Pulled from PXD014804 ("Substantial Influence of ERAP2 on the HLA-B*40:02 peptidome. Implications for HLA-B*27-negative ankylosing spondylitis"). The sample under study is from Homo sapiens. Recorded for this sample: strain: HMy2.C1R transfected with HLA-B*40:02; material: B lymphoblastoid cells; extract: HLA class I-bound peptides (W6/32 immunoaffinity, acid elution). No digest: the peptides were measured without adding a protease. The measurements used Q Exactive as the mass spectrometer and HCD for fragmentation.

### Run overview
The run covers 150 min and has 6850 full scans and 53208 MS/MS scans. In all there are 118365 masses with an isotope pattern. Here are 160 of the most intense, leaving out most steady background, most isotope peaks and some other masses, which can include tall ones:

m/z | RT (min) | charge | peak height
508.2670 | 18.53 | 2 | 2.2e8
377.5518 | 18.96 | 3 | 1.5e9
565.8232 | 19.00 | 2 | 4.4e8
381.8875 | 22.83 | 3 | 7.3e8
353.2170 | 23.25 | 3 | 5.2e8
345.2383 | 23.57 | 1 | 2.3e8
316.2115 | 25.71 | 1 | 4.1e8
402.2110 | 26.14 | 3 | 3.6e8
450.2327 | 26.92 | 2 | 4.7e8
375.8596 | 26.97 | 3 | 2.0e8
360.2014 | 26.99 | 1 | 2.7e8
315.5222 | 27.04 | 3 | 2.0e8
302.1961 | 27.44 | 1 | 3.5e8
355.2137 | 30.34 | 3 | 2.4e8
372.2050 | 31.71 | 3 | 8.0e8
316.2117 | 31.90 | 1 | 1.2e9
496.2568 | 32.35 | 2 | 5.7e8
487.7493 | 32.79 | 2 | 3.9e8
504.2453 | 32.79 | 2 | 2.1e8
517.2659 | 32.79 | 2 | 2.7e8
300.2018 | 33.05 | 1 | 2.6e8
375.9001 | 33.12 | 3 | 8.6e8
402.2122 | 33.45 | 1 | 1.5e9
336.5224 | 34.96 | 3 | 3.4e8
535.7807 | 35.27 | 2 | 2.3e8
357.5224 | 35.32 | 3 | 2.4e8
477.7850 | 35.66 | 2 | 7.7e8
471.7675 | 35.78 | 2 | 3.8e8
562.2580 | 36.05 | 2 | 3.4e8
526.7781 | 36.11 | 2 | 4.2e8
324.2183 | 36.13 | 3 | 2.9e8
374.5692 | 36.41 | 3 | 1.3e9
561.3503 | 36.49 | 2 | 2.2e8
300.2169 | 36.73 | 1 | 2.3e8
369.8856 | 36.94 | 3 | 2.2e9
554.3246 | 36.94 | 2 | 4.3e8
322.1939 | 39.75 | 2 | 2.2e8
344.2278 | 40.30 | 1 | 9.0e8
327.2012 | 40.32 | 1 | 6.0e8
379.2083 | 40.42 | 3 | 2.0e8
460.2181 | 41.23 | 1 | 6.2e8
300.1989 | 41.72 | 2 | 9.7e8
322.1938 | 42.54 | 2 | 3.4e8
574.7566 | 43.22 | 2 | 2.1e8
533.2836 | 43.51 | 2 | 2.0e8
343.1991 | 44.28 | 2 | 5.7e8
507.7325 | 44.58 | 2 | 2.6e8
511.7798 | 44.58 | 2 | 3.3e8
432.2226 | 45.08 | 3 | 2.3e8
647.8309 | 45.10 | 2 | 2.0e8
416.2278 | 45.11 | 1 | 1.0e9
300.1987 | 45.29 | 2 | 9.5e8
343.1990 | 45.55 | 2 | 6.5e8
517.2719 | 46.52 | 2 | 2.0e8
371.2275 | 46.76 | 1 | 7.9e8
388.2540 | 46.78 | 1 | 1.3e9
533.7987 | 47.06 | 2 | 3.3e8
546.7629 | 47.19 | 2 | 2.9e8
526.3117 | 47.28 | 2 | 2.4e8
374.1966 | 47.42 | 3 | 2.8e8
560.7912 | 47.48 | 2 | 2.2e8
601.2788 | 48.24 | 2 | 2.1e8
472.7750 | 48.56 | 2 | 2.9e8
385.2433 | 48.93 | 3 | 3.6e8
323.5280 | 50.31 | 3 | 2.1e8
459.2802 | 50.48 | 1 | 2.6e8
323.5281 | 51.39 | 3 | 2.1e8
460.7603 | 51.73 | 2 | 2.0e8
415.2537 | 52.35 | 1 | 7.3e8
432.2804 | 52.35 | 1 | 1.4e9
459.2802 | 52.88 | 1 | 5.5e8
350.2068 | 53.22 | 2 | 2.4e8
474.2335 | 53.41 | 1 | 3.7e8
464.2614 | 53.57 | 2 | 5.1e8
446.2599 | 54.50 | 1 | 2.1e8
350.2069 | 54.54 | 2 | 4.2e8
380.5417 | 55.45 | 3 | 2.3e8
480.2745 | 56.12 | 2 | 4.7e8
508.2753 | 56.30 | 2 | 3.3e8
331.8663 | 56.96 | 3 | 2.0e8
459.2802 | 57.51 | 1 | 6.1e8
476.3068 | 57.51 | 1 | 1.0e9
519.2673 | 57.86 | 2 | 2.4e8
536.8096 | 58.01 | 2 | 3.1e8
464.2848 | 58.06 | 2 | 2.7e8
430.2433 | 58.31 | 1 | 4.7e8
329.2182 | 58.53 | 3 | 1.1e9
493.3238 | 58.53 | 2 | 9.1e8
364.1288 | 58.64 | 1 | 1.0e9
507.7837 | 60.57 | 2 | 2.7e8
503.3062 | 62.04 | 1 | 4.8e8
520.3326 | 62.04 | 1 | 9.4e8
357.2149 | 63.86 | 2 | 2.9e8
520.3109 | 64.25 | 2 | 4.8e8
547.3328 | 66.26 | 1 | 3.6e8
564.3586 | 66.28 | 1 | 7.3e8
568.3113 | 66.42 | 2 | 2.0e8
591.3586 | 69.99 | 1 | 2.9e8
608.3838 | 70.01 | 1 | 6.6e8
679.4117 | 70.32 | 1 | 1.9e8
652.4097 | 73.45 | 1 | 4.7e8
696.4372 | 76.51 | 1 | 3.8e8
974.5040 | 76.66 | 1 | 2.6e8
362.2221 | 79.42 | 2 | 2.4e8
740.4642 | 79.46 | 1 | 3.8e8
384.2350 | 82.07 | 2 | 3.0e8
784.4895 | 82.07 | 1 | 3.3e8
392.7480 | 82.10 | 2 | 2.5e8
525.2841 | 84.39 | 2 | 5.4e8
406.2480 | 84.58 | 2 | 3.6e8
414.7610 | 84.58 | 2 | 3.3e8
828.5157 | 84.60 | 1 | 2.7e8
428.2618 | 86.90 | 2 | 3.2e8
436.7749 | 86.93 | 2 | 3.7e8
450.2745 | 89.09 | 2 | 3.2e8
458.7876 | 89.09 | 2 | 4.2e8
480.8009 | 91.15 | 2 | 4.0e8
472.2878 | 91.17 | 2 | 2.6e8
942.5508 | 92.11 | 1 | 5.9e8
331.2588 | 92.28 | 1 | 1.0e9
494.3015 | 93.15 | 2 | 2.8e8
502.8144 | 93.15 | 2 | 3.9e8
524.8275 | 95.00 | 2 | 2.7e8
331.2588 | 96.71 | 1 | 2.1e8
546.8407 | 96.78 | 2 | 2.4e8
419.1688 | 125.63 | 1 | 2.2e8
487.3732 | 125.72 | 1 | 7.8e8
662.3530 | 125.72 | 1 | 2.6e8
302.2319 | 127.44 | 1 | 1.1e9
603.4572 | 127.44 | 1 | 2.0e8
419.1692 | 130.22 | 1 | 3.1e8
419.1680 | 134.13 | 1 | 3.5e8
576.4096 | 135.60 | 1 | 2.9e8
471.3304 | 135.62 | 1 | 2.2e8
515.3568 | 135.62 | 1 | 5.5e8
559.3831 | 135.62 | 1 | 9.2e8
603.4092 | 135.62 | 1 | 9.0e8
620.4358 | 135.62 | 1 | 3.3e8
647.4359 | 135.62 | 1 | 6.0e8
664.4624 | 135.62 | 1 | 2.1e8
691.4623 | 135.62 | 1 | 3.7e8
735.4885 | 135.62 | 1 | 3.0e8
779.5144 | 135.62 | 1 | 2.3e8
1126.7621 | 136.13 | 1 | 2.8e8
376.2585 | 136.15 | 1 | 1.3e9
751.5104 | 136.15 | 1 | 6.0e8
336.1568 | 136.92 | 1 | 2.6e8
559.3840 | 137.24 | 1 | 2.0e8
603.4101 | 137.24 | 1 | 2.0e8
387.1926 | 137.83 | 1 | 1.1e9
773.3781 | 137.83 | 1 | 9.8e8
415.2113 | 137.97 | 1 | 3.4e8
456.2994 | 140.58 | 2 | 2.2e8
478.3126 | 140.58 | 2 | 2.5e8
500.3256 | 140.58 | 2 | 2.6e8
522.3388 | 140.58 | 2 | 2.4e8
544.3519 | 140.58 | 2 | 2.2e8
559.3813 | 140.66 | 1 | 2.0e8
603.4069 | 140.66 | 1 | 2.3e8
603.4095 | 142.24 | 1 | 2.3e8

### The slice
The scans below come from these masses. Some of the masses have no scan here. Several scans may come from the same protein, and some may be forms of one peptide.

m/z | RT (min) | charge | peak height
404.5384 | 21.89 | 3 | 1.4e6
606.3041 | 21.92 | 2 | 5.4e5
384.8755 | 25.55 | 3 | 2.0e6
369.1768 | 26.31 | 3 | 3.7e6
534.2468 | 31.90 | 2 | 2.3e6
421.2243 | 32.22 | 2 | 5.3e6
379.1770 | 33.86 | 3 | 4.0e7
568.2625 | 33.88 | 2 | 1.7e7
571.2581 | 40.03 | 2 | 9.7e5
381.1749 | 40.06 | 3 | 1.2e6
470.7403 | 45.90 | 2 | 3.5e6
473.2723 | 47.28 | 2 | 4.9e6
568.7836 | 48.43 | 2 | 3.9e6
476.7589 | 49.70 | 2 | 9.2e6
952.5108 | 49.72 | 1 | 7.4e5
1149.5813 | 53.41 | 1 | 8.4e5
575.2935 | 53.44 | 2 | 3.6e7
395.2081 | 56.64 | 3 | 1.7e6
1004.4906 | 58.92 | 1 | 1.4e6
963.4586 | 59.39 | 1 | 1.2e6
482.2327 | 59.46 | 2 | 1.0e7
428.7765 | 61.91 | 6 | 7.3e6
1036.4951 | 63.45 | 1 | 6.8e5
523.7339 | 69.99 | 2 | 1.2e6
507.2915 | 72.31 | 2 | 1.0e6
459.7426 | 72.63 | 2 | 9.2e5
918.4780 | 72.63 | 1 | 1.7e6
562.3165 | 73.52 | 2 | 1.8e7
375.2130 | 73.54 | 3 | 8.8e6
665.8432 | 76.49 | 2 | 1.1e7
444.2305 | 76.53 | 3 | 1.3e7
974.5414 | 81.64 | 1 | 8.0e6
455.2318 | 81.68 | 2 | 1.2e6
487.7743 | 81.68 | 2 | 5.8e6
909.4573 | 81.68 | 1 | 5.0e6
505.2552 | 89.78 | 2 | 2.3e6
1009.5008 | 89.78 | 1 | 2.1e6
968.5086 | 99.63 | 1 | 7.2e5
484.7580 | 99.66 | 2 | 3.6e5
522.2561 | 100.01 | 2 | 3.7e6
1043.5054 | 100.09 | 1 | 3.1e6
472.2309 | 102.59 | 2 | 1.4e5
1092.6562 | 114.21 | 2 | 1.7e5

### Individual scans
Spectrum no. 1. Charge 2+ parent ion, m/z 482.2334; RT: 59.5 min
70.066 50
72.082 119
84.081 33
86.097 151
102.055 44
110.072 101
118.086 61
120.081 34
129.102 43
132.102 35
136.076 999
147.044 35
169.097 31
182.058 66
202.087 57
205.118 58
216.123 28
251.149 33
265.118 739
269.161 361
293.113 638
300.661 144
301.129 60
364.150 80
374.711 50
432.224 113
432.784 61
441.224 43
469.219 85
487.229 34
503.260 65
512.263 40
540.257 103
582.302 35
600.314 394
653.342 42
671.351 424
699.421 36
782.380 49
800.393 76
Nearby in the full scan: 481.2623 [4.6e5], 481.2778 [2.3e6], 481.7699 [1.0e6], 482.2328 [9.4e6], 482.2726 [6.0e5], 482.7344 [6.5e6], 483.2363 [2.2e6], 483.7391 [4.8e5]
Candidate: YEAPAYHL, 0.99
Protein: Serine palmitoyltransferase 1 (SPTLC1, O15269)
Assigned peaks: immonium Y = 136.076 | a2 = 265.118 | b2 = 293.113 | y6 = 671.351 | y5 = 600.314 | y2 = 269.161 | immonium L/I = 86.097 | y5++ = 300.661 | y3 = 432.224 | immonium H = 110.072 | int PAYH = 469.219 | b3 = 364.150 | y7 = 800.393 | y4 = 503.260 | int YH = 301.129 | immonium P = 70.066 | y7-H2O = 782.380 | immonium E = 102.055 | y1 = 132.102 | y2-H2O = 251.149 | int AP = 169.097

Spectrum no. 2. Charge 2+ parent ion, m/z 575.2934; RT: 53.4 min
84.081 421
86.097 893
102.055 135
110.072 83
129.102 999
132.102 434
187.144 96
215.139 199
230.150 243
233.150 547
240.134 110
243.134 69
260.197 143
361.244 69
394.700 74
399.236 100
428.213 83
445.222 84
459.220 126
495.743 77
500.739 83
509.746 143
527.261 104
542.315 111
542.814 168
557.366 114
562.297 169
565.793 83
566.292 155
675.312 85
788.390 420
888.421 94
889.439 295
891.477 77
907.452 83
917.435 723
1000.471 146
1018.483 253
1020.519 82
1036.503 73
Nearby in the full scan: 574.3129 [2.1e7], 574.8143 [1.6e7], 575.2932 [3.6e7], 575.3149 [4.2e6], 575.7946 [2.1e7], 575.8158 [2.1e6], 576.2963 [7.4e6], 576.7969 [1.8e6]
Candidate: IERYPEETL, 0.99
Protein: DNA-dependent protein kinase catalytic subunit (PRKDC, P78527)
Assigned peaks: immonium L/I = 86.097 | b7 = 917.435 | y2 = 233.150 | y1 = 132.102 | b6 = 788.390 | y7-H2O = 889.439 | b8 = 1018.483 | a2 = 215.139 | b4 = 562.297 | prec-H2O++ = 566.292 | b8-H2O = 1000.471 | b8++ = 509.746 | immonium E = 102.055 | b7++ = 459.220 | b3 = 399.236 | y7-H2O++ = 445.222 | y7 = 907.452 | b8-H2O++ = 500.739 | b6++ = 394.700 | y8 = 1036.503 | b2 = 243.134

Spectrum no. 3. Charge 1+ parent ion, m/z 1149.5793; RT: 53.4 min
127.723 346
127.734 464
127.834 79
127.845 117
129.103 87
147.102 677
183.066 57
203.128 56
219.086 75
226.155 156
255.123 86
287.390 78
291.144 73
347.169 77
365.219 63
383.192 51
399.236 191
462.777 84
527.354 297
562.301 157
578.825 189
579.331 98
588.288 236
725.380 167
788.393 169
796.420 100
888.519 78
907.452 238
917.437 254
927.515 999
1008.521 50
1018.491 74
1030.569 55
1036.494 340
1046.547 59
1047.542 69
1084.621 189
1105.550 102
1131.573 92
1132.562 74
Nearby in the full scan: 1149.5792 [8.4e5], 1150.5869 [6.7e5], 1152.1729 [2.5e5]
The same neutral mass as scan 2, in a different charge state and at about the same time. The peaks in common include that scan's b3, b4, b6, b7, b8, y7 and y8.
Candidate: IERYPEETL, 0.99
Protein: DNA-dependent protein kinase catalytic subunit (PRKDC, P78527)
Assigned peaks: y8 = 1036.494 | b7 = 917.437 | y7 = 907.452 | y5 = 588.288 | b3 = 399.236 | b6 = 788.393 | b4 = 562.301 | prec-H2O = 1131.573 | prec-NH3 = 1132.562 | b8 = 1018.491

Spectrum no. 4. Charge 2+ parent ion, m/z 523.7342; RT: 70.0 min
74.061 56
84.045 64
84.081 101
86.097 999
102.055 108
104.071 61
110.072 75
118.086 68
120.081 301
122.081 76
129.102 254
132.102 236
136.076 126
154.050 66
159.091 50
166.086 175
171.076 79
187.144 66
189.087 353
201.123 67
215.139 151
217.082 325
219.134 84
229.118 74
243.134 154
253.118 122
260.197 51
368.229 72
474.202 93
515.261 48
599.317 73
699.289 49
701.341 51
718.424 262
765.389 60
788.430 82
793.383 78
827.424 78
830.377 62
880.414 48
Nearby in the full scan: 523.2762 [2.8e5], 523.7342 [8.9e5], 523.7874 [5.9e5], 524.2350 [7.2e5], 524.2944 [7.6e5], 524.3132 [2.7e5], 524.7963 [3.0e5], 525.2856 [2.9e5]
Candidate: SEEWM(+15.99)HVL, 0.99
Protein: COMM domain-containing protein 8 (COMMD8, Q9NX08)
Assigned peaks: immonium L/I = 86.097 | a2 = 189.087 | b2 = 217.082 | y1 = 132.102 | immonium E = 102.055 | immonium H = 110.072 | y3 = 368.229 | immonium E-H2O = 84.045 | y6 = 830.377 | y5 = 701.341 | immonium W = 159.091 | y4 = 515.261

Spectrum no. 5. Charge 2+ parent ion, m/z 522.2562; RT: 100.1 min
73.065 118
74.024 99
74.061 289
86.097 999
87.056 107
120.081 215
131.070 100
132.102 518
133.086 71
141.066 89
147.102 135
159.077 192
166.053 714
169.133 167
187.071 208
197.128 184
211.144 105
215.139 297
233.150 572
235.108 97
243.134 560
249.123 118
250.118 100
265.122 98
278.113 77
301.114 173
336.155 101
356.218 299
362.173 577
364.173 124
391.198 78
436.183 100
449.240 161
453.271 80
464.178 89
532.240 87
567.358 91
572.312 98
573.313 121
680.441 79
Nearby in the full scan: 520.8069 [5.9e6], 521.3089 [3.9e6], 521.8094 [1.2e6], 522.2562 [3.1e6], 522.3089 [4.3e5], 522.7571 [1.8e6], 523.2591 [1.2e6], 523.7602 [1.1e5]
Candidate: GENYLSFTL, 0.99
Protein: Sortilin-related receptor (SORL1, Q92673)
Assigned peaks: immonium L/I = 86.097 | y2 = 233.150 | y1 = 132.102 | y2-H2O = 215.139 | immonium T = 74.061 | immonium F = 120.081 | b2 = 187.071 | a2 = 159.077 | b3 = 301.114 | y4-H2O = 449.240 | int FT = 249.123 | immonium N = 87.056 | int SFT = 336.155 | a4 = 436.183 | int NY-CO = 250.118 | int SF = 235.108 | b4 = 464.178 | int NYL = 391.198 | int NY = 278.113

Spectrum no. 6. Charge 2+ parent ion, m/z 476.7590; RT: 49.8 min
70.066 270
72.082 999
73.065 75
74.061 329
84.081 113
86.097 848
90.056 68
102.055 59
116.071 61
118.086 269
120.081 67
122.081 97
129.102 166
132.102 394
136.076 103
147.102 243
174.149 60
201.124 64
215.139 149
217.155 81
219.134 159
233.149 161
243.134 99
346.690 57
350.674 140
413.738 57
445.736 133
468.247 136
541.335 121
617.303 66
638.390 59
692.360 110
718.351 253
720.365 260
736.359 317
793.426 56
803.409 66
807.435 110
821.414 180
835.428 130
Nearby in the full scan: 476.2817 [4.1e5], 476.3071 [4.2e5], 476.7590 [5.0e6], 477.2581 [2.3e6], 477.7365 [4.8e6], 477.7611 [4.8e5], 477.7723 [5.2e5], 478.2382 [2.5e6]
Candidate: LERTGYTL, 0.85 or other, 0.15
Protein: Heterogeneous nuclear ribonucleoprotein Q (SYNCRIP, O60506) (or a close relative)
Assigned peaks: immonium L/I = 86.097 | y1 = 132.102 | immonium T = 74.061 | b6 = 720.365 | b7 = 821.414 | y2 = 233.149 | a2 = 215.139 | prec-NH3++ = 468.247 | immonium Y = 136.076 | b2 = 243.134 | b7-H2O = 803.409 | immonium E = 102.055 | y6-H2O++ = 346.690

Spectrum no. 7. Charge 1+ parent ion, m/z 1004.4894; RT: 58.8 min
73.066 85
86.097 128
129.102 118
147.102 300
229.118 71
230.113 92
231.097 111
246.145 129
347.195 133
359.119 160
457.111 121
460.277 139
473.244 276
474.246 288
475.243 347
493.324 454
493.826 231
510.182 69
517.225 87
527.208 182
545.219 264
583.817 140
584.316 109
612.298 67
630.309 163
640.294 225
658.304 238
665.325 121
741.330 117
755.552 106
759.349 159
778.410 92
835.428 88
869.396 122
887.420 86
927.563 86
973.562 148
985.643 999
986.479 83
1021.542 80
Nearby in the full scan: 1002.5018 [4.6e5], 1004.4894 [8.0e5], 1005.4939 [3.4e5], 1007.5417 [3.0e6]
Candidate: GEGDSVITQV, 0.99
Protein: PC4 and SFRS1-interacting protein (PSIP1, O75475)
Assigned peaks: b6 = 545.219 | b7 = 658.304 | b7-H2O = 640.294 | b6-H2O = 527.208 | a7 = 630.309 | b4 = 359.119 | b8 = 759.349 | y4 = 460.277 | y3 = 347.195 | y2 = 246.145 | immonium L/I = 86.097 | b9-H2O = 869.396 | a6 = 517.225 | b9 = 887.420 | prec-H2O = 986.479

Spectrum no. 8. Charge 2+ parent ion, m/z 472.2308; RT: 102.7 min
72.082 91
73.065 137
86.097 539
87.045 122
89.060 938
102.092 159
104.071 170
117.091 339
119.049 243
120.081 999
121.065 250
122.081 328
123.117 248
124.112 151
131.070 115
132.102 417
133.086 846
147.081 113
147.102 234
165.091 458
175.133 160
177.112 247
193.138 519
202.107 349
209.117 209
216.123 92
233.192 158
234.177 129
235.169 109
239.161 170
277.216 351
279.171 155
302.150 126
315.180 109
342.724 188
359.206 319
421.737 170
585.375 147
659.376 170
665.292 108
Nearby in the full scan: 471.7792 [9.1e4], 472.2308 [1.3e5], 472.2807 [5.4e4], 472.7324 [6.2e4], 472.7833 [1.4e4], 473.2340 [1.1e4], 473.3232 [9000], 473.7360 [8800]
Candidate: YEAPGFFL, 0.80 or other, 0.20
Protein: 5'(3')-deoxyribonucleotidase, cytosolic type (NT5C, Q8TCD5), if the peptide is right
Assigned peaks: immonium F = 120.081 | immonium L/I = 86.097 | y1 = 132.102 | y2 = 279.171 | int PGF = 302.150 | b6 = 665.292

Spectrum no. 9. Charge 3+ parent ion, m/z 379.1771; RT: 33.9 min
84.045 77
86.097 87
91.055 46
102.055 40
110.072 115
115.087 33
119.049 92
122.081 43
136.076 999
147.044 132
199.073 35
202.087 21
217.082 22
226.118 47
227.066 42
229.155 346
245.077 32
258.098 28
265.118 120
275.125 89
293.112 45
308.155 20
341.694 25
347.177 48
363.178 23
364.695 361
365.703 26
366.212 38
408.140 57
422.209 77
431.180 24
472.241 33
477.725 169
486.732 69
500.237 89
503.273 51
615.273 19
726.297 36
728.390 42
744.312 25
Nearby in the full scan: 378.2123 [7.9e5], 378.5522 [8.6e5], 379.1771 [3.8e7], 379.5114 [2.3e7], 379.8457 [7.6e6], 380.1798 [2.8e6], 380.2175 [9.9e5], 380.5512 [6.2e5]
Candidate: YEDPQHHPL, 0.99
Protein: DDB1- and CUL4-associated factor 7 (DCAF7, P61962)
Assigned peaks: immonium Y = 136.076 | y6++ = 364.695 | y2 = 229.155 | y8-H2O++ = 477.725 | a2 = 265.118 | immonium H = 110.072 | int PQHH = 500.237 | int HH = 275.125 | immonium L/I = 86.097 | immonium E-H2O = 84.045 | y7++ = 422.209 | y8++ = 486.732 | b3 = 408.140 | y4 = 503.273 | int PQ = 226.118 | b2 = 293.112 | int ED-H2O = 227.066 | y6 = 728.390 | immonium E = 102.055 | y3 = 366.212 | int ED = 245.077 | int PQH = 363.178 | int ED-CO = 217.082

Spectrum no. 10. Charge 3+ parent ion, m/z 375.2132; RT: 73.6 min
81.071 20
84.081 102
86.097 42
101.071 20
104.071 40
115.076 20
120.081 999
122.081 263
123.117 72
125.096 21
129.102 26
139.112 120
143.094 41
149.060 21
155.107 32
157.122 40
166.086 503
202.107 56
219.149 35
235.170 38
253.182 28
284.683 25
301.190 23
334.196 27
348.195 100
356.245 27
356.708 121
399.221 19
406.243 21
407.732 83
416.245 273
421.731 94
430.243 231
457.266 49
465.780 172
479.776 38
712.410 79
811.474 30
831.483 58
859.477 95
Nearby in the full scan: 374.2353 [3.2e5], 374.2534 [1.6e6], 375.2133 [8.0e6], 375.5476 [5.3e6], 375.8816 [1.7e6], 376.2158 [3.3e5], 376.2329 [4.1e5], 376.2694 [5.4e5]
Candidate: KERIGQFVF, 0.90
Protein: L-aminoadipate-semialdehyde dehydrogenase-phosphopantetheinyl transferase (AASDHPPT, Q9NRN7)
Assigned peaks: immonium F = 120.081 | y1 = 166.086 | b7++ = 430.243 | b6++ = 356.708 | immonium K-NH3 = 84.081 | b6-NH3++ = 348.195 | b7 = 859.477 | b7-NH3++ = 421.731 | b6 = 712.410 | a7 = 831.483 | immonium L/I = 86.097 | b8++ = 479.776 | immonium Q = 101.071

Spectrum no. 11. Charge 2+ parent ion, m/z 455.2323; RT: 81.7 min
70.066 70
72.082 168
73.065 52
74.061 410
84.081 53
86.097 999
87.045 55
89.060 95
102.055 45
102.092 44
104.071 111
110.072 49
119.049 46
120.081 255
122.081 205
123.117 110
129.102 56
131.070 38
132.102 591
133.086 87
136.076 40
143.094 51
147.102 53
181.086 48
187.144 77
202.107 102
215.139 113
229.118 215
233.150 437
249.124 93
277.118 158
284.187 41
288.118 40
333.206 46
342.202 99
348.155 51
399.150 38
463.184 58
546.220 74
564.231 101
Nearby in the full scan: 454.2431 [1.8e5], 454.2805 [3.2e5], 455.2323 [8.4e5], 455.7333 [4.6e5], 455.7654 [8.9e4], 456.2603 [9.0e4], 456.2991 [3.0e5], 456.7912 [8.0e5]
Candidate: FEADTITL, 0.99
Protein: Nuclear receptor coactivator 4 (NCOA4, Q13772)
Assigned peaks: immonium L/I = 86.097 | y1 = 132.102 | y2 = 233.150 | immonium T = 74.061 | immonium F = 120.081 | b2 = 277.118 | y2-H2O = 215.139 | b5 = 564.231 | a2 = 249.124 | b5-H2O = 546.220 | b4 = 463.184 | b3 = 348.155 | immonium E = 102.055 | int ADT = 288.118

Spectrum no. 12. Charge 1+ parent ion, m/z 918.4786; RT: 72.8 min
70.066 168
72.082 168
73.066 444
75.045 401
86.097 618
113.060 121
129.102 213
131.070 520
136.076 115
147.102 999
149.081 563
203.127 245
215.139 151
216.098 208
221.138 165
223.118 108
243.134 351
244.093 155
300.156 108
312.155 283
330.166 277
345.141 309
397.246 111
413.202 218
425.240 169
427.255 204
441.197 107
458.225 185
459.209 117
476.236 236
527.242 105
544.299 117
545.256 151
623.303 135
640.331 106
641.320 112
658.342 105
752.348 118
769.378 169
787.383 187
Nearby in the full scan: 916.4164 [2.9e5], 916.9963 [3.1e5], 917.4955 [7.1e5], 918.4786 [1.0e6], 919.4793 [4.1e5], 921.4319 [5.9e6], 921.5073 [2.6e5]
Candidate: LESITNEL, 0.99
Protein: Enhancer of mRNA-decapping protein 3 (EDC3, Q96F86)
Assigned peaks: immonium L/I = 86.097 | b2 = 243.134 | int TNE = 345.141 | b3 = 330.166 | y4 = 476.236 | b7 = 787.383 | y4-H2O = 458.225 | b7-H2O = 769.378 | b4-H2O = 425.240 | a2 = 215.139 | y4-NH3 = 459.209 | b5 = 544.299 | b6-NH3 = 641.320 | b6-H2O = 640.331 | b6 = 658.342

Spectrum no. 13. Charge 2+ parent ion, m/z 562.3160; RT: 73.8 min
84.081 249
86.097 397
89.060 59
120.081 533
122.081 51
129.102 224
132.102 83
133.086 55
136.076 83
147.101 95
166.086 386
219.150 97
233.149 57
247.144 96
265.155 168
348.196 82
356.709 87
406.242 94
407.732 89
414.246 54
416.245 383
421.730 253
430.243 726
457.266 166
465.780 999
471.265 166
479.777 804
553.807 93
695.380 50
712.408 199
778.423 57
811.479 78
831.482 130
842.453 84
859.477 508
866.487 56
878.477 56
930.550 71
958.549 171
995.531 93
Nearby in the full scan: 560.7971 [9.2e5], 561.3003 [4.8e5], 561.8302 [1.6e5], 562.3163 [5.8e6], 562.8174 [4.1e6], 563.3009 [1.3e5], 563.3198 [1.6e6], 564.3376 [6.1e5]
Same neutral mass as scan 10, at another charge and at about the same time. Recurring here: that scan's b6, b6++, b7, b7++, b8++ and y1.
Candidate: KERIGQFVF, 0.99
Protein: L-aminoadipate-semialdehyde dehydrogenase-phosphopantetheinyl transferase (AASDHPPT, Q9NRN7)
Assigned peaks: b8++ = 479.777 | b7++ = 430.243 | immonium F = 120.081 | b7 = 859.477 | immonium L/I = 86.097 | y1 = 166.086 | b7-NH3++ = 421.730 | immonium K-NH3 = 84.081 | b6 = 712.408 | b8 = 958.549 | y2 = 265.155 | b8-NH3++ = 471.265 | a7 = 831.482 | y2-H2O = 247.144 | prec-NH3++ = 553.807 | y8 = 995.531 | b6++ = 356.709 | b7-NH3 = 842.453 | b6-NH3++ = 348.196 | a8 = 930.550 | y7 = 866.487 | b3 = 414.246 | b6-NH3 = 695.380

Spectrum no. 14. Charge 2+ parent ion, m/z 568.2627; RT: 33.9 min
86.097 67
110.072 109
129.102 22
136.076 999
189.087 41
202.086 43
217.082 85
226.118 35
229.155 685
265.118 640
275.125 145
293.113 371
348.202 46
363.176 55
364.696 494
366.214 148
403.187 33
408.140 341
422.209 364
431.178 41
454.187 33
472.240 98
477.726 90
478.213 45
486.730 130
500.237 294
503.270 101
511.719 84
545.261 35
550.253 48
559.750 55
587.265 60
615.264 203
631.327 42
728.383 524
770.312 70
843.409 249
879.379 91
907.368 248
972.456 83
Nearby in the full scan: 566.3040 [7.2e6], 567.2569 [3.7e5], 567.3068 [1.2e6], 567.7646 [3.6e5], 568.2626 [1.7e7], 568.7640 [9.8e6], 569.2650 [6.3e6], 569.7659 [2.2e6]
The same neutral mass as scan 9, in a different charge state and at about the same time. Shared peaks include that scan's b3, y2, y3, y4, y6, y6++, y7++ and y8++.
Candidate: YEDPQHHPL, 0.99
Protein: DDB1- and CUL4-associated factor 7 (DCAF7, P61962)
Assigned peaks: immonium Y = 136.076 | y2 = 229.155 | a2 = 265.118 | y6 = 728.383 | y6++ = 364.696 | b2 = 293.113 | y7++ = 422.209 | b3 = 408.140 | int PQHH = 500.237 | y7 = 843.409 | b7 = 907.368 | y3 = 366.214 | int HH = 275.125 | y8++ = 486.730 | immonium H = 110.072 | y4 = 503.270 | a7 = 879.379 | y8-H2O++ = 477.726 | y8 = 972.456 | b6 = 770.312 | immonium L/I = 86.097 | int PQH = 363.176 | prec-NH3++ = 559.750 | y3-H2O = 348.202 | y8-NH3++ = 478.213 | y5 = 631.327 | int PQ = 226.118 | int QHH = 403.187 | b7++ = 454.187

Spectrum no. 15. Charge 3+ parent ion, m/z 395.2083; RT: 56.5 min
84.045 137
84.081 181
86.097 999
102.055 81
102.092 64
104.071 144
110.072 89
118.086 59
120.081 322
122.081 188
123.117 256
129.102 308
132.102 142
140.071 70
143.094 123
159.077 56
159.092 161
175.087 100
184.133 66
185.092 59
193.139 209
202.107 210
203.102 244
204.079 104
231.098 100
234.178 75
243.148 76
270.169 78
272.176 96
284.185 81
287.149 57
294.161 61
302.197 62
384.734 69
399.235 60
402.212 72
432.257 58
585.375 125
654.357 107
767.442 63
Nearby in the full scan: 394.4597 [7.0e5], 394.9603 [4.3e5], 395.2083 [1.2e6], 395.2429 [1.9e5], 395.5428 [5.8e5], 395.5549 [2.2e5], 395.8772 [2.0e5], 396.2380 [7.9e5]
Candidate: TEWLDGKHVV, 0.99
Protein: Peptidyl-prolyl cis-trans isomerase A (PPIA, P62937)
Assigned peaks: immonium L/I = 86.097 | a2 = 203.102 | immonium K-NH3 = 84.081 | immonium W = 159.092 | immonium E-H2O = 84.045 | y6 = 654.357 | b2 = 231.098 | immonium H = 110.072 | immonium E = 102.055 | y5++ = 270.169 | y7 = 767.442 | y1 = 118.086

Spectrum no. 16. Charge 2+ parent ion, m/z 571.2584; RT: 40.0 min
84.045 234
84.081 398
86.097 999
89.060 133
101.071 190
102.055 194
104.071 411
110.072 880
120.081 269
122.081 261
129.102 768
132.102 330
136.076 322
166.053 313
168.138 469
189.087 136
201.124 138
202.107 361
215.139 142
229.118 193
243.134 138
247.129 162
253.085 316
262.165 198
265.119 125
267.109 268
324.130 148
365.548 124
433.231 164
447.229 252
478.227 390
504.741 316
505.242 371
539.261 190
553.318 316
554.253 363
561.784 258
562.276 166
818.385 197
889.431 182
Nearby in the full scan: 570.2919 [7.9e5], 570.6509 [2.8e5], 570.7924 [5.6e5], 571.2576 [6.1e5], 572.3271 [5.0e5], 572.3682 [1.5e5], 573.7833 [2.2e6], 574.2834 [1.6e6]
Candidate: GEHYRFVSM(+15.99), 0.99
Protein: Membralin (TMEM259, Q4ZIN3)
Assigned peaks: immonium H = 110.072 | y7++ = 478.227 | immonium Y = 136.076 | y2 = 253.085 | y1 = 166.053 | immonium F = 120.081 | immonium E-H2O = 84.045 | y6 = 818.385 | immonium E = 102.055 | prec-CH4SO++ = 539.261 | b7 = 889.431 | b3 = 324.130 | y2-CH4SO = 189.087

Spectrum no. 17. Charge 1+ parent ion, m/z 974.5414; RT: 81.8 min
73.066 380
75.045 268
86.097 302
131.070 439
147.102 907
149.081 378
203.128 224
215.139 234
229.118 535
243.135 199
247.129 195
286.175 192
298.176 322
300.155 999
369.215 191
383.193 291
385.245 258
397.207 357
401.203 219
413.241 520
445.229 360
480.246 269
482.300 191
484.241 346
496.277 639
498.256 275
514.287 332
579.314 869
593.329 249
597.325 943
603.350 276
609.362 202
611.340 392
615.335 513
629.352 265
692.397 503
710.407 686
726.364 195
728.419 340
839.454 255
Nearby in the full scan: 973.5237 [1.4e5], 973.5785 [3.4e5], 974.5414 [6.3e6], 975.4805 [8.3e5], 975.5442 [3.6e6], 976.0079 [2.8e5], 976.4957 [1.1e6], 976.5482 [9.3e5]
Candidate: VEALTTLEV, 0.99
Protein: Ubiquitin-like FUBI-ribosomal protein eS30 fusion protein (FAU, P62861) (or a close relative)
Assigned peaks: b3 = 300.155 | b6-H2O = 597.325 | b7-H2O = 710.407 | b5-H2O = 496.277 | b2 = 229.118 | b4 = 413.241 | b6 = 615.335 | int TTLE = 445.229 | b7 = 728.419 | b5 = 514.287 | immonium L/I = 86.097 | a4 = 385.245 | b8-H2O = 839.454 | int LT = 215.139 | int LE = 243.135 | y2 = 247.129 | int ALT = 286.175

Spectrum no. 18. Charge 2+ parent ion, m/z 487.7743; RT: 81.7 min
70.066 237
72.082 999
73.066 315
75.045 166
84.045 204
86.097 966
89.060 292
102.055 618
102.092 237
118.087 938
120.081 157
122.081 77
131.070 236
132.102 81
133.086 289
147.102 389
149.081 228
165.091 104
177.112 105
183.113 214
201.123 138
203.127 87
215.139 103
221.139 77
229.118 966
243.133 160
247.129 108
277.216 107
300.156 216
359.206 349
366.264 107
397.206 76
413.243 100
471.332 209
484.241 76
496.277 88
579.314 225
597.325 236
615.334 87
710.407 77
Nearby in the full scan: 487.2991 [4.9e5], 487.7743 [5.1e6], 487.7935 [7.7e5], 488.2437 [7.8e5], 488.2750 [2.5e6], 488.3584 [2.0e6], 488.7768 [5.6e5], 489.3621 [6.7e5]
Same neutral mass as scan 17, in a different charge state and at about the same time. The peaks in common include scan 17's b2, b3, b4, b6 and y2.
Candidate: VEALTTLEV, 0.99
Protein: Ubiquitin-like FUBI-ribosomal protein eS30 fusion protein (FAU, P62861) (or a close relative)
Assigned peaks: immonium V = 72.082 | b2 = 229.118 | immonium L/I = 86.097 | y1 = 118.087 | immonium E = 102.055 | b6-H2O = 597.325 | b3 = 300.156 | immonium E-H2O = 84.045 | int LE = 243.133 | a2 = 201.123 | y2 = 247.129 | int LT = 215.139 | b4 = 413.243 | b5-H2O = 496.277 | b6 = 615.334 | b7-H2O = 710.407

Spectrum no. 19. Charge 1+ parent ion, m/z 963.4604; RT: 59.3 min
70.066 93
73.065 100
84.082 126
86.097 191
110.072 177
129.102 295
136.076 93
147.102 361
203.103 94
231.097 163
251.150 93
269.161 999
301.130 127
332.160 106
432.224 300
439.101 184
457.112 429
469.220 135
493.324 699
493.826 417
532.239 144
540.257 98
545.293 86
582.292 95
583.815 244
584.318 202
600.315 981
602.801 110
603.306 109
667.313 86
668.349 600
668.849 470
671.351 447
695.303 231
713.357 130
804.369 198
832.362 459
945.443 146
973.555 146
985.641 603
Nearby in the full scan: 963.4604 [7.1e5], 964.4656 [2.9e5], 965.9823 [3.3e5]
Same neutral mass as scan 1, in a different charge state and at about the same time. The peaks in common include that scan's y2, y3, y5 and y6.
Candidate: YEAPAYHL, 0.99
Protein: Serine palmitoyltransferase 1 (SPTLC1, O15269)
Assigned peaks: y2 = 269.161 | y5 = 600.315 | b7 = 832.362 | y6 = 671.351 | y3 = 432.224 | b6 = 695.303 | a7 = 804.369 | immonium L/I = 86.097 | immonium H = 110.072 | prec-H2O = 945.443 | b5 = 532.239 | int PAYH = 469.220 | int PAY = 332.160 | immonium P = 70.066 | immonium Y = 136.076 | y2-H2O = 251.150 | a6 = 667.313

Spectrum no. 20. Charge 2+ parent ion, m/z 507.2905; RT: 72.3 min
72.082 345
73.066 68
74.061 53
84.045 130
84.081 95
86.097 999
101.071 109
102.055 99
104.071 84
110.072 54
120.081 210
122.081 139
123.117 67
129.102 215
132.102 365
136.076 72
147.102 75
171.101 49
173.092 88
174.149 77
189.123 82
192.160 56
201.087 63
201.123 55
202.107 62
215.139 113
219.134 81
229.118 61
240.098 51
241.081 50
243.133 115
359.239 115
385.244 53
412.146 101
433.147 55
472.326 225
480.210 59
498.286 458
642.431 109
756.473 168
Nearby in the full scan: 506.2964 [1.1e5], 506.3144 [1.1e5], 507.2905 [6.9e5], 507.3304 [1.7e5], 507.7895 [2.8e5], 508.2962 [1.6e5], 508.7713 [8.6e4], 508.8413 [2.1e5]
Candidate: QENGLLRAL, 0.99
Protein: TSC22 domain family protein 4 (TSC22D4, Q9Y3Q8)
Assigned peaks: immonium L/I = 86.097 | prec-H2O++ = 498.286 | y1 = 132.102 | y4 = 472.326 | y7 = 756.473 | immonium E-H2O = 84.045 | y3 = 359.239 | a1 = 101.071 | y6 = 642.431 | b4-NH3 = 412.146 | immonium E = 102.055 | b2-H2O = 240.098 | b2-NH3 = 241.081

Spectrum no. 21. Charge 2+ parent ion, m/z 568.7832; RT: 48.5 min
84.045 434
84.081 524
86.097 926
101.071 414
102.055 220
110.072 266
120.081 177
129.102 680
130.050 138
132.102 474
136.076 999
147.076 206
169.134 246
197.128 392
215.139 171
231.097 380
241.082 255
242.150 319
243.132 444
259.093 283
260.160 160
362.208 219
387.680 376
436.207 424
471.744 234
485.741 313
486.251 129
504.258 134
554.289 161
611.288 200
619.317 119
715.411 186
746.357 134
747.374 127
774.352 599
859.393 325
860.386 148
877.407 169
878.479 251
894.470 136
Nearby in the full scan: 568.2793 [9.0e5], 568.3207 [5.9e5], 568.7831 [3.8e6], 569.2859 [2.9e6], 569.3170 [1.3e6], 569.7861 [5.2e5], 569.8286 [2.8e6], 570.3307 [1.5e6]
Candidate: EEYNNKVQL, 0.99
Protein: DDB1- and CUL4-associated factor 7 (DCAF7, P61962)
Assigned peaks: immonium Y = 136.076 | immonium L/I = 86.097 | immonium K-NH3 = 84.081 | y1 = 132.102 | y2-NH3 = 243.132 | immonium E-H2O = 84.045 | immonium Q = 101.071 | a2 = 231.097 | b7-H2O = 859.393 | y2-H2O = 242.150 | b2 = 259.093 | b2-H2O = 241.082 | y7 = 878.479 | a1 = 102.055 | y6 = 715.411 | b7 = 877.407 | y2 = 260.160 | b7-NH3 = 860.386 | y8++ = 504.258

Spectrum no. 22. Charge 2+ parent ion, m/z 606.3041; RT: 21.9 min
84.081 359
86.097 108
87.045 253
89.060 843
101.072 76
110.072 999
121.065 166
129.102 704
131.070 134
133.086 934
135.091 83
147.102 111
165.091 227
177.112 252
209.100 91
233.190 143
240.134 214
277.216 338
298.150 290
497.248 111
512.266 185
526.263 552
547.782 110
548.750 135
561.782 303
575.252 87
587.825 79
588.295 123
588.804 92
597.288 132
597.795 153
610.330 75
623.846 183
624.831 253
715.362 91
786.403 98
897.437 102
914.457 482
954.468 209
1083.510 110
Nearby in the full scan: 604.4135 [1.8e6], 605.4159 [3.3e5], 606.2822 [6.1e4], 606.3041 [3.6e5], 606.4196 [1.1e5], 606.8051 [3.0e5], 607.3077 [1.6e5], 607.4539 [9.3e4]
Candidate: KESQELAQHAA, 0.99
Protein: N-acetylneuraminate lyase (NPL, Q9BXD5)
Assigned peaks: immonium H = 110.072 | b9++ = 526.263 | b8 = 914.457 | immonium K-NH3 = 84.081 | b10++ = 561.782 | y3 = 298.150 | b2-H2O = 240.134 | y9 = 954.468 | prec-NH3++ = 597.795 | y5 = 497.248 | y10 = 1083.510 | immonium L/I = 86.097 | b8-NH3 = 897.437 | b7 = 786.403 | b6 = 715.362 | immonium Q = 101.072 | y6 = 610.330

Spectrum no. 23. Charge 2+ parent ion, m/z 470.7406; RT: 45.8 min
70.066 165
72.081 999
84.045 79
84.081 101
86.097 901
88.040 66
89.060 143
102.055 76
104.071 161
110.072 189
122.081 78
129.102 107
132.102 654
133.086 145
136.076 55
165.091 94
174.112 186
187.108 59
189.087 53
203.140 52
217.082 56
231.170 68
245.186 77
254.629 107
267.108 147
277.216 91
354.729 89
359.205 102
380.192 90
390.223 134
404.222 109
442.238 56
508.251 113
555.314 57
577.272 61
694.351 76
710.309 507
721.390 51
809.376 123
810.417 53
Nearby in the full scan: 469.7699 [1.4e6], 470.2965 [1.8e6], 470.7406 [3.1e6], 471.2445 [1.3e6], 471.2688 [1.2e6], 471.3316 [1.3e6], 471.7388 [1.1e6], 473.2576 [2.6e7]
Candidate: HEIQSDVL, 0.99
Protein: DNA-directed RNA polymerase II subunit RPB3 (POLR2C, P19387)
Assigned peaks: immonium V = 72.081 | immonium L/I = 86.097 | y1 = 132.102 | b6 = 710.309 | immonium H = 110.072 | b2 = 267.108 | b7 = 809.376 | b4 = 508.251 | b4++ = 254.629 | b3 = 380.192 | immonium E-H2O = 84.045 | immonium E = 102.055 | y2 = 231.170 | immonium D = 88.040 | b5-H2O = 577.272

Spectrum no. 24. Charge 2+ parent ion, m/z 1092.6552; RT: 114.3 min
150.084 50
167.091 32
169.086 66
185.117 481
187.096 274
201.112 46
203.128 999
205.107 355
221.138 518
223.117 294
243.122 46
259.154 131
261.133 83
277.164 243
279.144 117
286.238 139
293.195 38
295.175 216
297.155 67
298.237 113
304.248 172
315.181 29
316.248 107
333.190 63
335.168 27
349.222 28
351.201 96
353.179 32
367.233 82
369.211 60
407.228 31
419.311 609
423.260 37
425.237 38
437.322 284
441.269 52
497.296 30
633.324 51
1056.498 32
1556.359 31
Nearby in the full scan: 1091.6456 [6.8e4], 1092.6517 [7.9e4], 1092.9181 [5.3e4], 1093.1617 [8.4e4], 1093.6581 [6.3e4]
Candidate: unknown

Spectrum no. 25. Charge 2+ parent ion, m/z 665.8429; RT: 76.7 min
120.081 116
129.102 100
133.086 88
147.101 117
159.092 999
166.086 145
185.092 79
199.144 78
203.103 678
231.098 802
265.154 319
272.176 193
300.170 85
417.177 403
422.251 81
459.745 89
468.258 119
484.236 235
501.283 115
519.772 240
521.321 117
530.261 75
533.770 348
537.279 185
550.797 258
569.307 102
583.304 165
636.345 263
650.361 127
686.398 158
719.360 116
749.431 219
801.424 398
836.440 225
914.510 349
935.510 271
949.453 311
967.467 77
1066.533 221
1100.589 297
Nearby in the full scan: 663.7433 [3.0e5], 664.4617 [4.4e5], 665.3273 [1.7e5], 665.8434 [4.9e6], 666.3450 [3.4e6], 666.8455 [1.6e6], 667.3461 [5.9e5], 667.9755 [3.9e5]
Against scan 15, the neutral mass is about 147.07 Da heavier. Shared peaks include scan 15's b2. Moved by the same mass: scan 15's y1 to 265.154 (y2 here), y6 to 801.424 (y7 here), y7 to 914.510 (y8 here).
Candidate: TEWLDGKHVVF, 0.99
Protein: Peptidyl-prolyl cis-trans isomerase A (PPIA, P62937)
Assigned peaks: immonium W = 159.092 | b2 = 231.098 | a2 = 203.103 | b3 = 417.177 | y7 = 801.424 | y8 = 914.510 | b9++ = 533.770 | y2 = 265.154 | b8-H2O = 949.453 | y9 = 1100.589 | y9++ = 550.797 | b8++ = 484.236 | b9 = 1066.533 | int WL-CO = 272.176 | b10++ = 583.304 | y6 = 686.398 | y1 = 166.086 | immonium F = 120.081 | y4 = 501.283 | int WL = 300.170 | int GKHV = 422.251 | int VV = 199.144 | b8 = 967.467 | b4 = 530.261

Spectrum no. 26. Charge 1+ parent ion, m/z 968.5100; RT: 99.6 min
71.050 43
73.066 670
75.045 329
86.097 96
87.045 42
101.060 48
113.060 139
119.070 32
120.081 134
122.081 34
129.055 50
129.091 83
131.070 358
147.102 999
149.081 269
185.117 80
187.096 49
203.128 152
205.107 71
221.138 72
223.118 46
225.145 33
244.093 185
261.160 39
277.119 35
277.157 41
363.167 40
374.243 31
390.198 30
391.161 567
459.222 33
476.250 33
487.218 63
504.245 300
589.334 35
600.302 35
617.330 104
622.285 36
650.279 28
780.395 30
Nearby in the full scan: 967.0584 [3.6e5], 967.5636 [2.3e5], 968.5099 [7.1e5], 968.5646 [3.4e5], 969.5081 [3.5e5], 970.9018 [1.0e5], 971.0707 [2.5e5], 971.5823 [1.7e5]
Candidate: NEFILYAV, 0.90
Protein: Sortilin-related receptor (SORL1, Q92673)
Assigned peaks: b3 = 391.161 | b4 = 504.245 | b2 = 244.093 | immonium F = 120.081 | b5 = 617.330 | immonium L/I = 86.097 | b4-NH3 = 487.218 | a3 = 363.167 | a5 = 589.334 | b5-NH3 = 600.302 | a4 = 476.250 | int FIL = 374.243 | b6 = 780.395

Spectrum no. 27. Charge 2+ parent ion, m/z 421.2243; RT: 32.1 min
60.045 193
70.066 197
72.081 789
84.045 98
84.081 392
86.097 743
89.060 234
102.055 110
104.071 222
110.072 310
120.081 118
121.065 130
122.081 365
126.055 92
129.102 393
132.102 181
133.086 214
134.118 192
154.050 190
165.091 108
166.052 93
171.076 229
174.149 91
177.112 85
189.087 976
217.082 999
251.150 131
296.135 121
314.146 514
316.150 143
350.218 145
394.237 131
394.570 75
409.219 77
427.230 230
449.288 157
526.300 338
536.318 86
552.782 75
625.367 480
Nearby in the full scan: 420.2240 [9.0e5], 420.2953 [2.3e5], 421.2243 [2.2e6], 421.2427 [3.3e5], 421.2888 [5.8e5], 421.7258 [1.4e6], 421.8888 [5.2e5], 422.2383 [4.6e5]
Candidate: SEVVIHSA, 0.99
Protein: Diphthine--ammonia ligase (DPH6, Q7L8W6)
Assigned peaks: b2 = 217.082 | a2 = 189.087 | immonium V = 72.081 | immonium L/I = 86.097 | y3 = 314.146 | y6 = 625.367 | y5 = 526.300 | immonium H = 110.072 | y4 = 427.230 | a1 = 60.045 | int VVIH = 449.288 | int VIH = 350.218 | b3 = 316.150 | int IH = 251.150 | y3-H2O = 296.135 | immonium E = 102.055 | immonium E-H2O = 84.045 | y4-H2O = 409.219

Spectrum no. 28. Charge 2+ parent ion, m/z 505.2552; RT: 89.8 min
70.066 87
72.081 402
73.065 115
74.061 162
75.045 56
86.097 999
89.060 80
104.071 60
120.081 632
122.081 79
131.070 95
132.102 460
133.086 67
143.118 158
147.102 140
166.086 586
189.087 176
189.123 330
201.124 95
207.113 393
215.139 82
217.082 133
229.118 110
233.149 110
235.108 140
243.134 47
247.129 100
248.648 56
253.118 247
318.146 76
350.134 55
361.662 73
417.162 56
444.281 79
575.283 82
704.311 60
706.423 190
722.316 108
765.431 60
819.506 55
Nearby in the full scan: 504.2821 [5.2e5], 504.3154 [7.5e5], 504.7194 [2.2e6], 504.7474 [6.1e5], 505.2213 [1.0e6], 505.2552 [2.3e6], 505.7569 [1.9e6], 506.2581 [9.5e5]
Candidate: QEFLGM(+15.99)VGL, 0.98
Protein: Solute carrier family 35 member F2 (SLC35F2, Q8IXU6)
Assigned peaks: immonium L/I = 86.097 | immonium F = 120.081 | y1 = 132.102 | immonium V = 72.081 | y2 = 189.123 | b6 = 722.316 | b5 = 575.283 | int LGM(+15.99) = 318.146 | b6-H2O = 704.311

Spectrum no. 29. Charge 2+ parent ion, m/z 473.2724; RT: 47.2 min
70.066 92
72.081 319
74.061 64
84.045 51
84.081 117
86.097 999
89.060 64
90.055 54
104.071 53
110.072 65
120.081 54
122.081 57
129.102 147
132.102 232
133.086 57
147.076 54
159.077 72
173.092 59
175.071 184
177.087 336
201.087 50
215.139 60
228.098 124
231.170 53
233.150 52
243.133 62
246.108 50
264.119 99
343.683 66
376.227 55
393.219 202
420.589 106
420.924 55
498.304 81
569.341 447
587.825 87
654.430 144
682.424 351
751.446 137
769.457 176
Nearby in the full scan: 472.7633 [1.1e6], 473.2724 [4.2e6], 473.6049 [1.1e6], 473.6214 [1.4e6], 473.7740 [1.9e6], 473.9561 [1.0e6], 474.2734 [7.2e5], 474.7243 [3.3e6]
Candidate: REIVAISSA, 0.99
Protein: COMM domain-containing protein 8 (COMMD8, Q9NX08)
Assigned peaks: immonium L/I = 86.097 | b5 = 569.341 | b6 = 682.424 | y2 = 177.087 | immonium V = 72.081 | int SS = 175.071 | b7 = 769.457 | a6 = 654.430 | b7-H2O = 751.446 | y3 = 264.119 | b4 = 498.304 | y2-H2O = 159.077 | int EI = 243.133 | int EI-CO = 215.139 | b7-H2O++ = 376.227 | int SS-CO = 147.076 | y1 = 90.055 | immonium E-H2O = 84.045 | y3-H2O = 246.108

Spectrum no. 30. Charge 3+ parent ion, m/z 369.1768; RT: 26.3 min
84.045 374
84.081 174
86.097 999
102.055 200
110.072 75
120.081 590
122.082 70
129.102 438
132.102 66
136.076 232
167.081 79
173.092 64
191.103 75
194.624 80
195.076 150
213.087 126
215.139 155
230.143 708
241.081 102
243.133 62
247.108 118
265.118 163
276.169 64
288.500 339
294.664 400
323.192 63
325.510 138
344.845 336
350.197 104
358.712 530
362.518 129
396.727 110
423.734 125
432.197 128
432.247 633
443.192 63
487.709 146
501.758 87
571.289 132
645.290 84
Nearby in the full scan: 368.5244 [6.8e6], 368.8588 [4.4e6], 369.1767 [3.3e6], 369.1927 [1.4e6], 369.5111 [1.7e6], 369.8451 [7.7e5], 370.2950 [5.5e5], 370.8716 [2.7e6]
Candidate: LEYEDHKTA, 0.90
Protein: Heterogeneous nuclear ribonucleoprotein Q (SYNCRIP, O60506)
Assigned peaks: immonium L/I = 86.097 | immonium E-H2O = 84.045 | immonium Y = 136.076 | immonium E = 102.055 | immonium K-NH3 = 84.081 | a2 = 215.139 | y8-H2O++ = 487.709 | y5 = 571.289 | y7++ = 432.197 | immonium H = 110.072 | y2 = 191.103 | y2-H2O = 173.092 | b2 = 243.133

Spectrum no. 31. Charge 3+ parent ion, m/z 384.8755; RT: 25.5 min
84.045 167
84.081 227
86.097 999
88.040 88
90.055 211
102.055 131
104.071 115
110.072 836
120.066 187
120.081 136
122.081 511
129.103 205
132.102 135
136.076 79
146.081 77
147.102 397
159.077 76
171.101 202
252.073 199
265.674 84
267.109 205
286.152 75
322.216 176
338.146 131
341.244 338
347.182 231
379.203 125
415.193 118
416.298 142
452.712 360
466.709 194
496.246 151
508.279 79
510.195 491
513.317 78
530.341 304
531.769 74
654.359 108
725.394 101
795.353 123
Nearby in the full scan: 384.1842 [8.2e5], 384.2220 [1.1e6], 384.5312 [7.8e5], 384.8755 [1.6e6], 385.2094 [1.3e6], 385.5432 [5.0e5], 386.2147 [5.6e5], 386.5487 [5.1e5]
Candidate: HEQDLNKRL, 0.99
Protein: Protein FAM184A (FAM184A, Q8NB25)
Assigned peaks: immonium L/I = 86.097 | immonium H = 110.072 | b4 = 510.195 | y4 = 530.341 | immonium K-NH3 = 84.081 | b2 = 267.109 | y5++ = 322.216 | immonium E-H2O = 84.045 | y3 = 416.298 | y1 = 132.102 | immonium E = 102.055 | prec-NH3+++ = 379.203 | immonium D = 88.040 | y4++ = 265.674 | y8++ = 508.279 | y4-NH3 = 513.317

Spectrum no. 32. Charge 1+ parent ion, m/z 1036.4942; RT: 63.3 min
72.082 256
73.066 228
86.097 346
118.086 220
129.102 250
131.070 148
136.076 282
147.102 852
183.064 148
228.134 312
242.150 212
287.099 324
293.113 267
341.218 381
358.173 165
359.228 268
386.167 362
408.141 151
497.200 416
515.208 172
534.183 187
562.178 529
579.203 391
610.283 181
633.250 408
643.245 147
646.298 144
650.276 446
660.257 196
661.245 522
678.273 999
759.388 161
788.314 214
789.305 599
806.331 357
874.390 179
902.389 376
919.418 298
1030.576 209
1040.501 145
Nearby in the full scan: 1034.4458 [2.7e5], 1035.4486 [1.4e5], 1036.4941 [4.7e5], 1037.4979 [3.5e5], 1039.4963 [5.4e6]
Candidate: YEDGNVQLV, 0.99
Protein: F-actin-capping protein subunit alpha-2 (CAPZA2, P47755) (or a close relative)
Assigned peaks: b6 = 678.273 | b7-NH3 = 789.305 | b5-NH3 = 562.178 | b6-NH3 = 661.245 | a6 = 650.276 | b5 = 579.203 | y3-H2O = 341.218 | b8-NH3 = 902.389 | int DGNV = 386.167 | b7 = 806.331 | immonium L/I = 86.097 | int DGN = 287.099 | int VQ = 228.134 | b8 = 919.418 | immonium Y = 136.076 | y3 = 359.228 | b2 = 293.113 | immonium V = 72.082 | y1 = 118.086 | b7-H2O = 788.314 | int QL = 242.150 | b6-H2O = 660.257 | b3 = 408.141

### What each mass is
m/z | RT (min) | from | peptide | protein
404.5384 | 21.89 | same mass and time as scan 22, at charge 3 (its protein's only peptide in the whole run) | KESQELAQHAA | NPL (rests on one peptide)
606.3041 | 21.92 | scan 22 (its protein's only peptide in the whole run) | KESQELAQHAA | NPL (rests on one peptide)
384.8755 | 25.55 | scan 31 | HEQDLNKRL | FAM184A
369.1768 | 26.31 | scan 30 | LEYEDHKTA | SYNCRIP
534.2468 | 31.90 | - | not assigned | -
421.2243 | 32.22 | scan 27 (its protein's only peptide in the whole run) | SEVVIHSA | DPH6 (rests on one peptide)
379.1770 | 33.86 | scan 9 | YEDPQHHPL | DCAF7
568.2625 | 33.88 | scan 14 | YEDPQHHPL | DCAF7
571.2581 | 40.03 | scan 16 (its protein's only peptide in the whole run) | GEHYRFVSM(+15.99) | TMEM259 (rests on one peptide)
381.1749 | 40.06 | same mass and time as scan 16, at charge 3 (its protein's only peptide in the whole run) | GEHYRFVSM(+15.99) | TMEM259 (rests on one peptide)
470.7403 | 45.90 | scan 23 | HEIQSDVL | POLR2C
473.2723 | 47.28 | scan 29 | REIVAISSA | COMMD8
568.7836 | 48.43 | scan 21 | EEYNNKVQL | DCAF7
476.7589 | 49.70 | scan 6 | LERTGYTL | SYNCRIP (or a close relative)
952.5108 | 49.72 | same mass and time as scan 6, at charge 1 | LERTGYTL | SYNCRIP (or a close relative)
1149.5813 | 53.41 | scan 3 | IERYPEETL | PRKDC
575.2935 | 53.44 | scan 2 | IERYPEETL | PRKDC
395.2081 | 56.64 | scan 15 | TEWLDGKHVV | PPIA
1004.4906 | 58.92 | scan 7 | GEGDSVITQV | PSIP1
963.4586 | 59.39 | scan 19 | YEAPAYHL | SPTLC1
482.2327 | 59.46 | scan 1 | YEAPAYHL | SPTLC1
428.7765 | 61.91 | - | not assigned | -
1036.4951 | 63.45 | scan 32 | YEDGNVQLV | CAPZA2 (or a close relative)
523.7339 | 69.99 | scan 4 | SEEWM(+15.99)HVL | COMMD8
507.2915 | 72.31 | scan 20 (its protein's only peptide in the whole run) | QENGLLRAL | TSC22D4 (rests on one peptide)
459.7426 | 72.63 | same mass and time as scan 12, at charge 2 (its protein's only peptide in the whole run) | LESITNEL | EDC3 (rests on one peptide)
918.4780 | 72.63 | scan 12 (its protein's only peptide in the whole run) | LESITNEL | EDC3 (rests on one peptide)
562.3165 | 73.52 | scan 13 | KERIGQFVF | AASDHPPT
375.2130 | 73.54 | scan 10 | KERIGQFVF | AASDHPPT
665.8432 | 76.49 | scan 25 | TEWLDGKHVVF | PPIA
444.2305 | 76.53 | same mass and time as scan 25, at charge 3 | TEWLDGKHVVF | PPIA
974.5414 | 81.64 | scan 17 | VEALTTLEV | FAU (or a close relative)
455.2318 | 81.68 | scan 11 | FEADTITL | NCOA4
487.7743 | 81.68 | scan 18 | VEALTTLEV | FAU (or a close relative)
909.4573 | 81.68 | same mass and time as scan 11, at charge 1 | FEADTITL | NCOA4
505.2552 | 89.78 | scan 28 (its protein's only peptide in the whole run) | QEFLGM(+15.99)VGL | SLC35F2 (rests on one peptide)
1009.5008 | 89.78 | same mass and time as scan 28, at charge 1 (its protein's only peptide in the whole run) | QEFLGM(+15.99)VGL | SLC35F2 (rests on one peptide)
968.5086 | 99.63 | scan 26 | NEFILYAV | SORL1
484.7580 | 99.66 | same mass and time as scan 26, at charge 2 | NEFILYAV | SORL1
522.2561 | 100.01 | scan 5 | GENYLSFTL | SORL1
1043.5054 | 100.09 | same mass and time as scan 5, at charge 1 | GENYLSFTL | SORL1
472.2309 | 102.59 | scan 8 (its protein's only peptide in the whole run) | YEAPGFFL (uncertain) | NT5C, if the peptide is right (rests on one peptide)
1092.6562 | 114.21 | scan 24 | not assigned | -

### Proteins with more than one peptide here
- Scans 4 and 29: 2 peptides of COMM domain-containing protein 8 (COMMD8, Q9NX08). These scans cover residues 48-55 and 107-115 of its 183 residues.
- Scans 5 and 26: 2 peptides of Sortilin-related receptor (SORL1, Q92673). These scans cover residues 758-765 and 1759-1767 of its 2214 residues.
- Scans 6 and 30: 2 peptides of Heterogeneous nuclear ribonucleoprotein Q (SYNCRIP, O60506). These scans cover residues 128-135 and 291-299 of its 623 residues. 1 of the peptides could also come from a close relative.
- Scans 9, 14 and 21: 2 peptides of DDB1- and CUL4-associated factor 7 (DCAF7, P61962). These scans cover residues 41-49 and 216-224 of its 342 residues.
- Scans 15 and 25: 2 peptides of Peptidyl-prolyl cis-trans isomerase A (PPIA, P62937). These scans cover residues 119-129 of its 165 residues.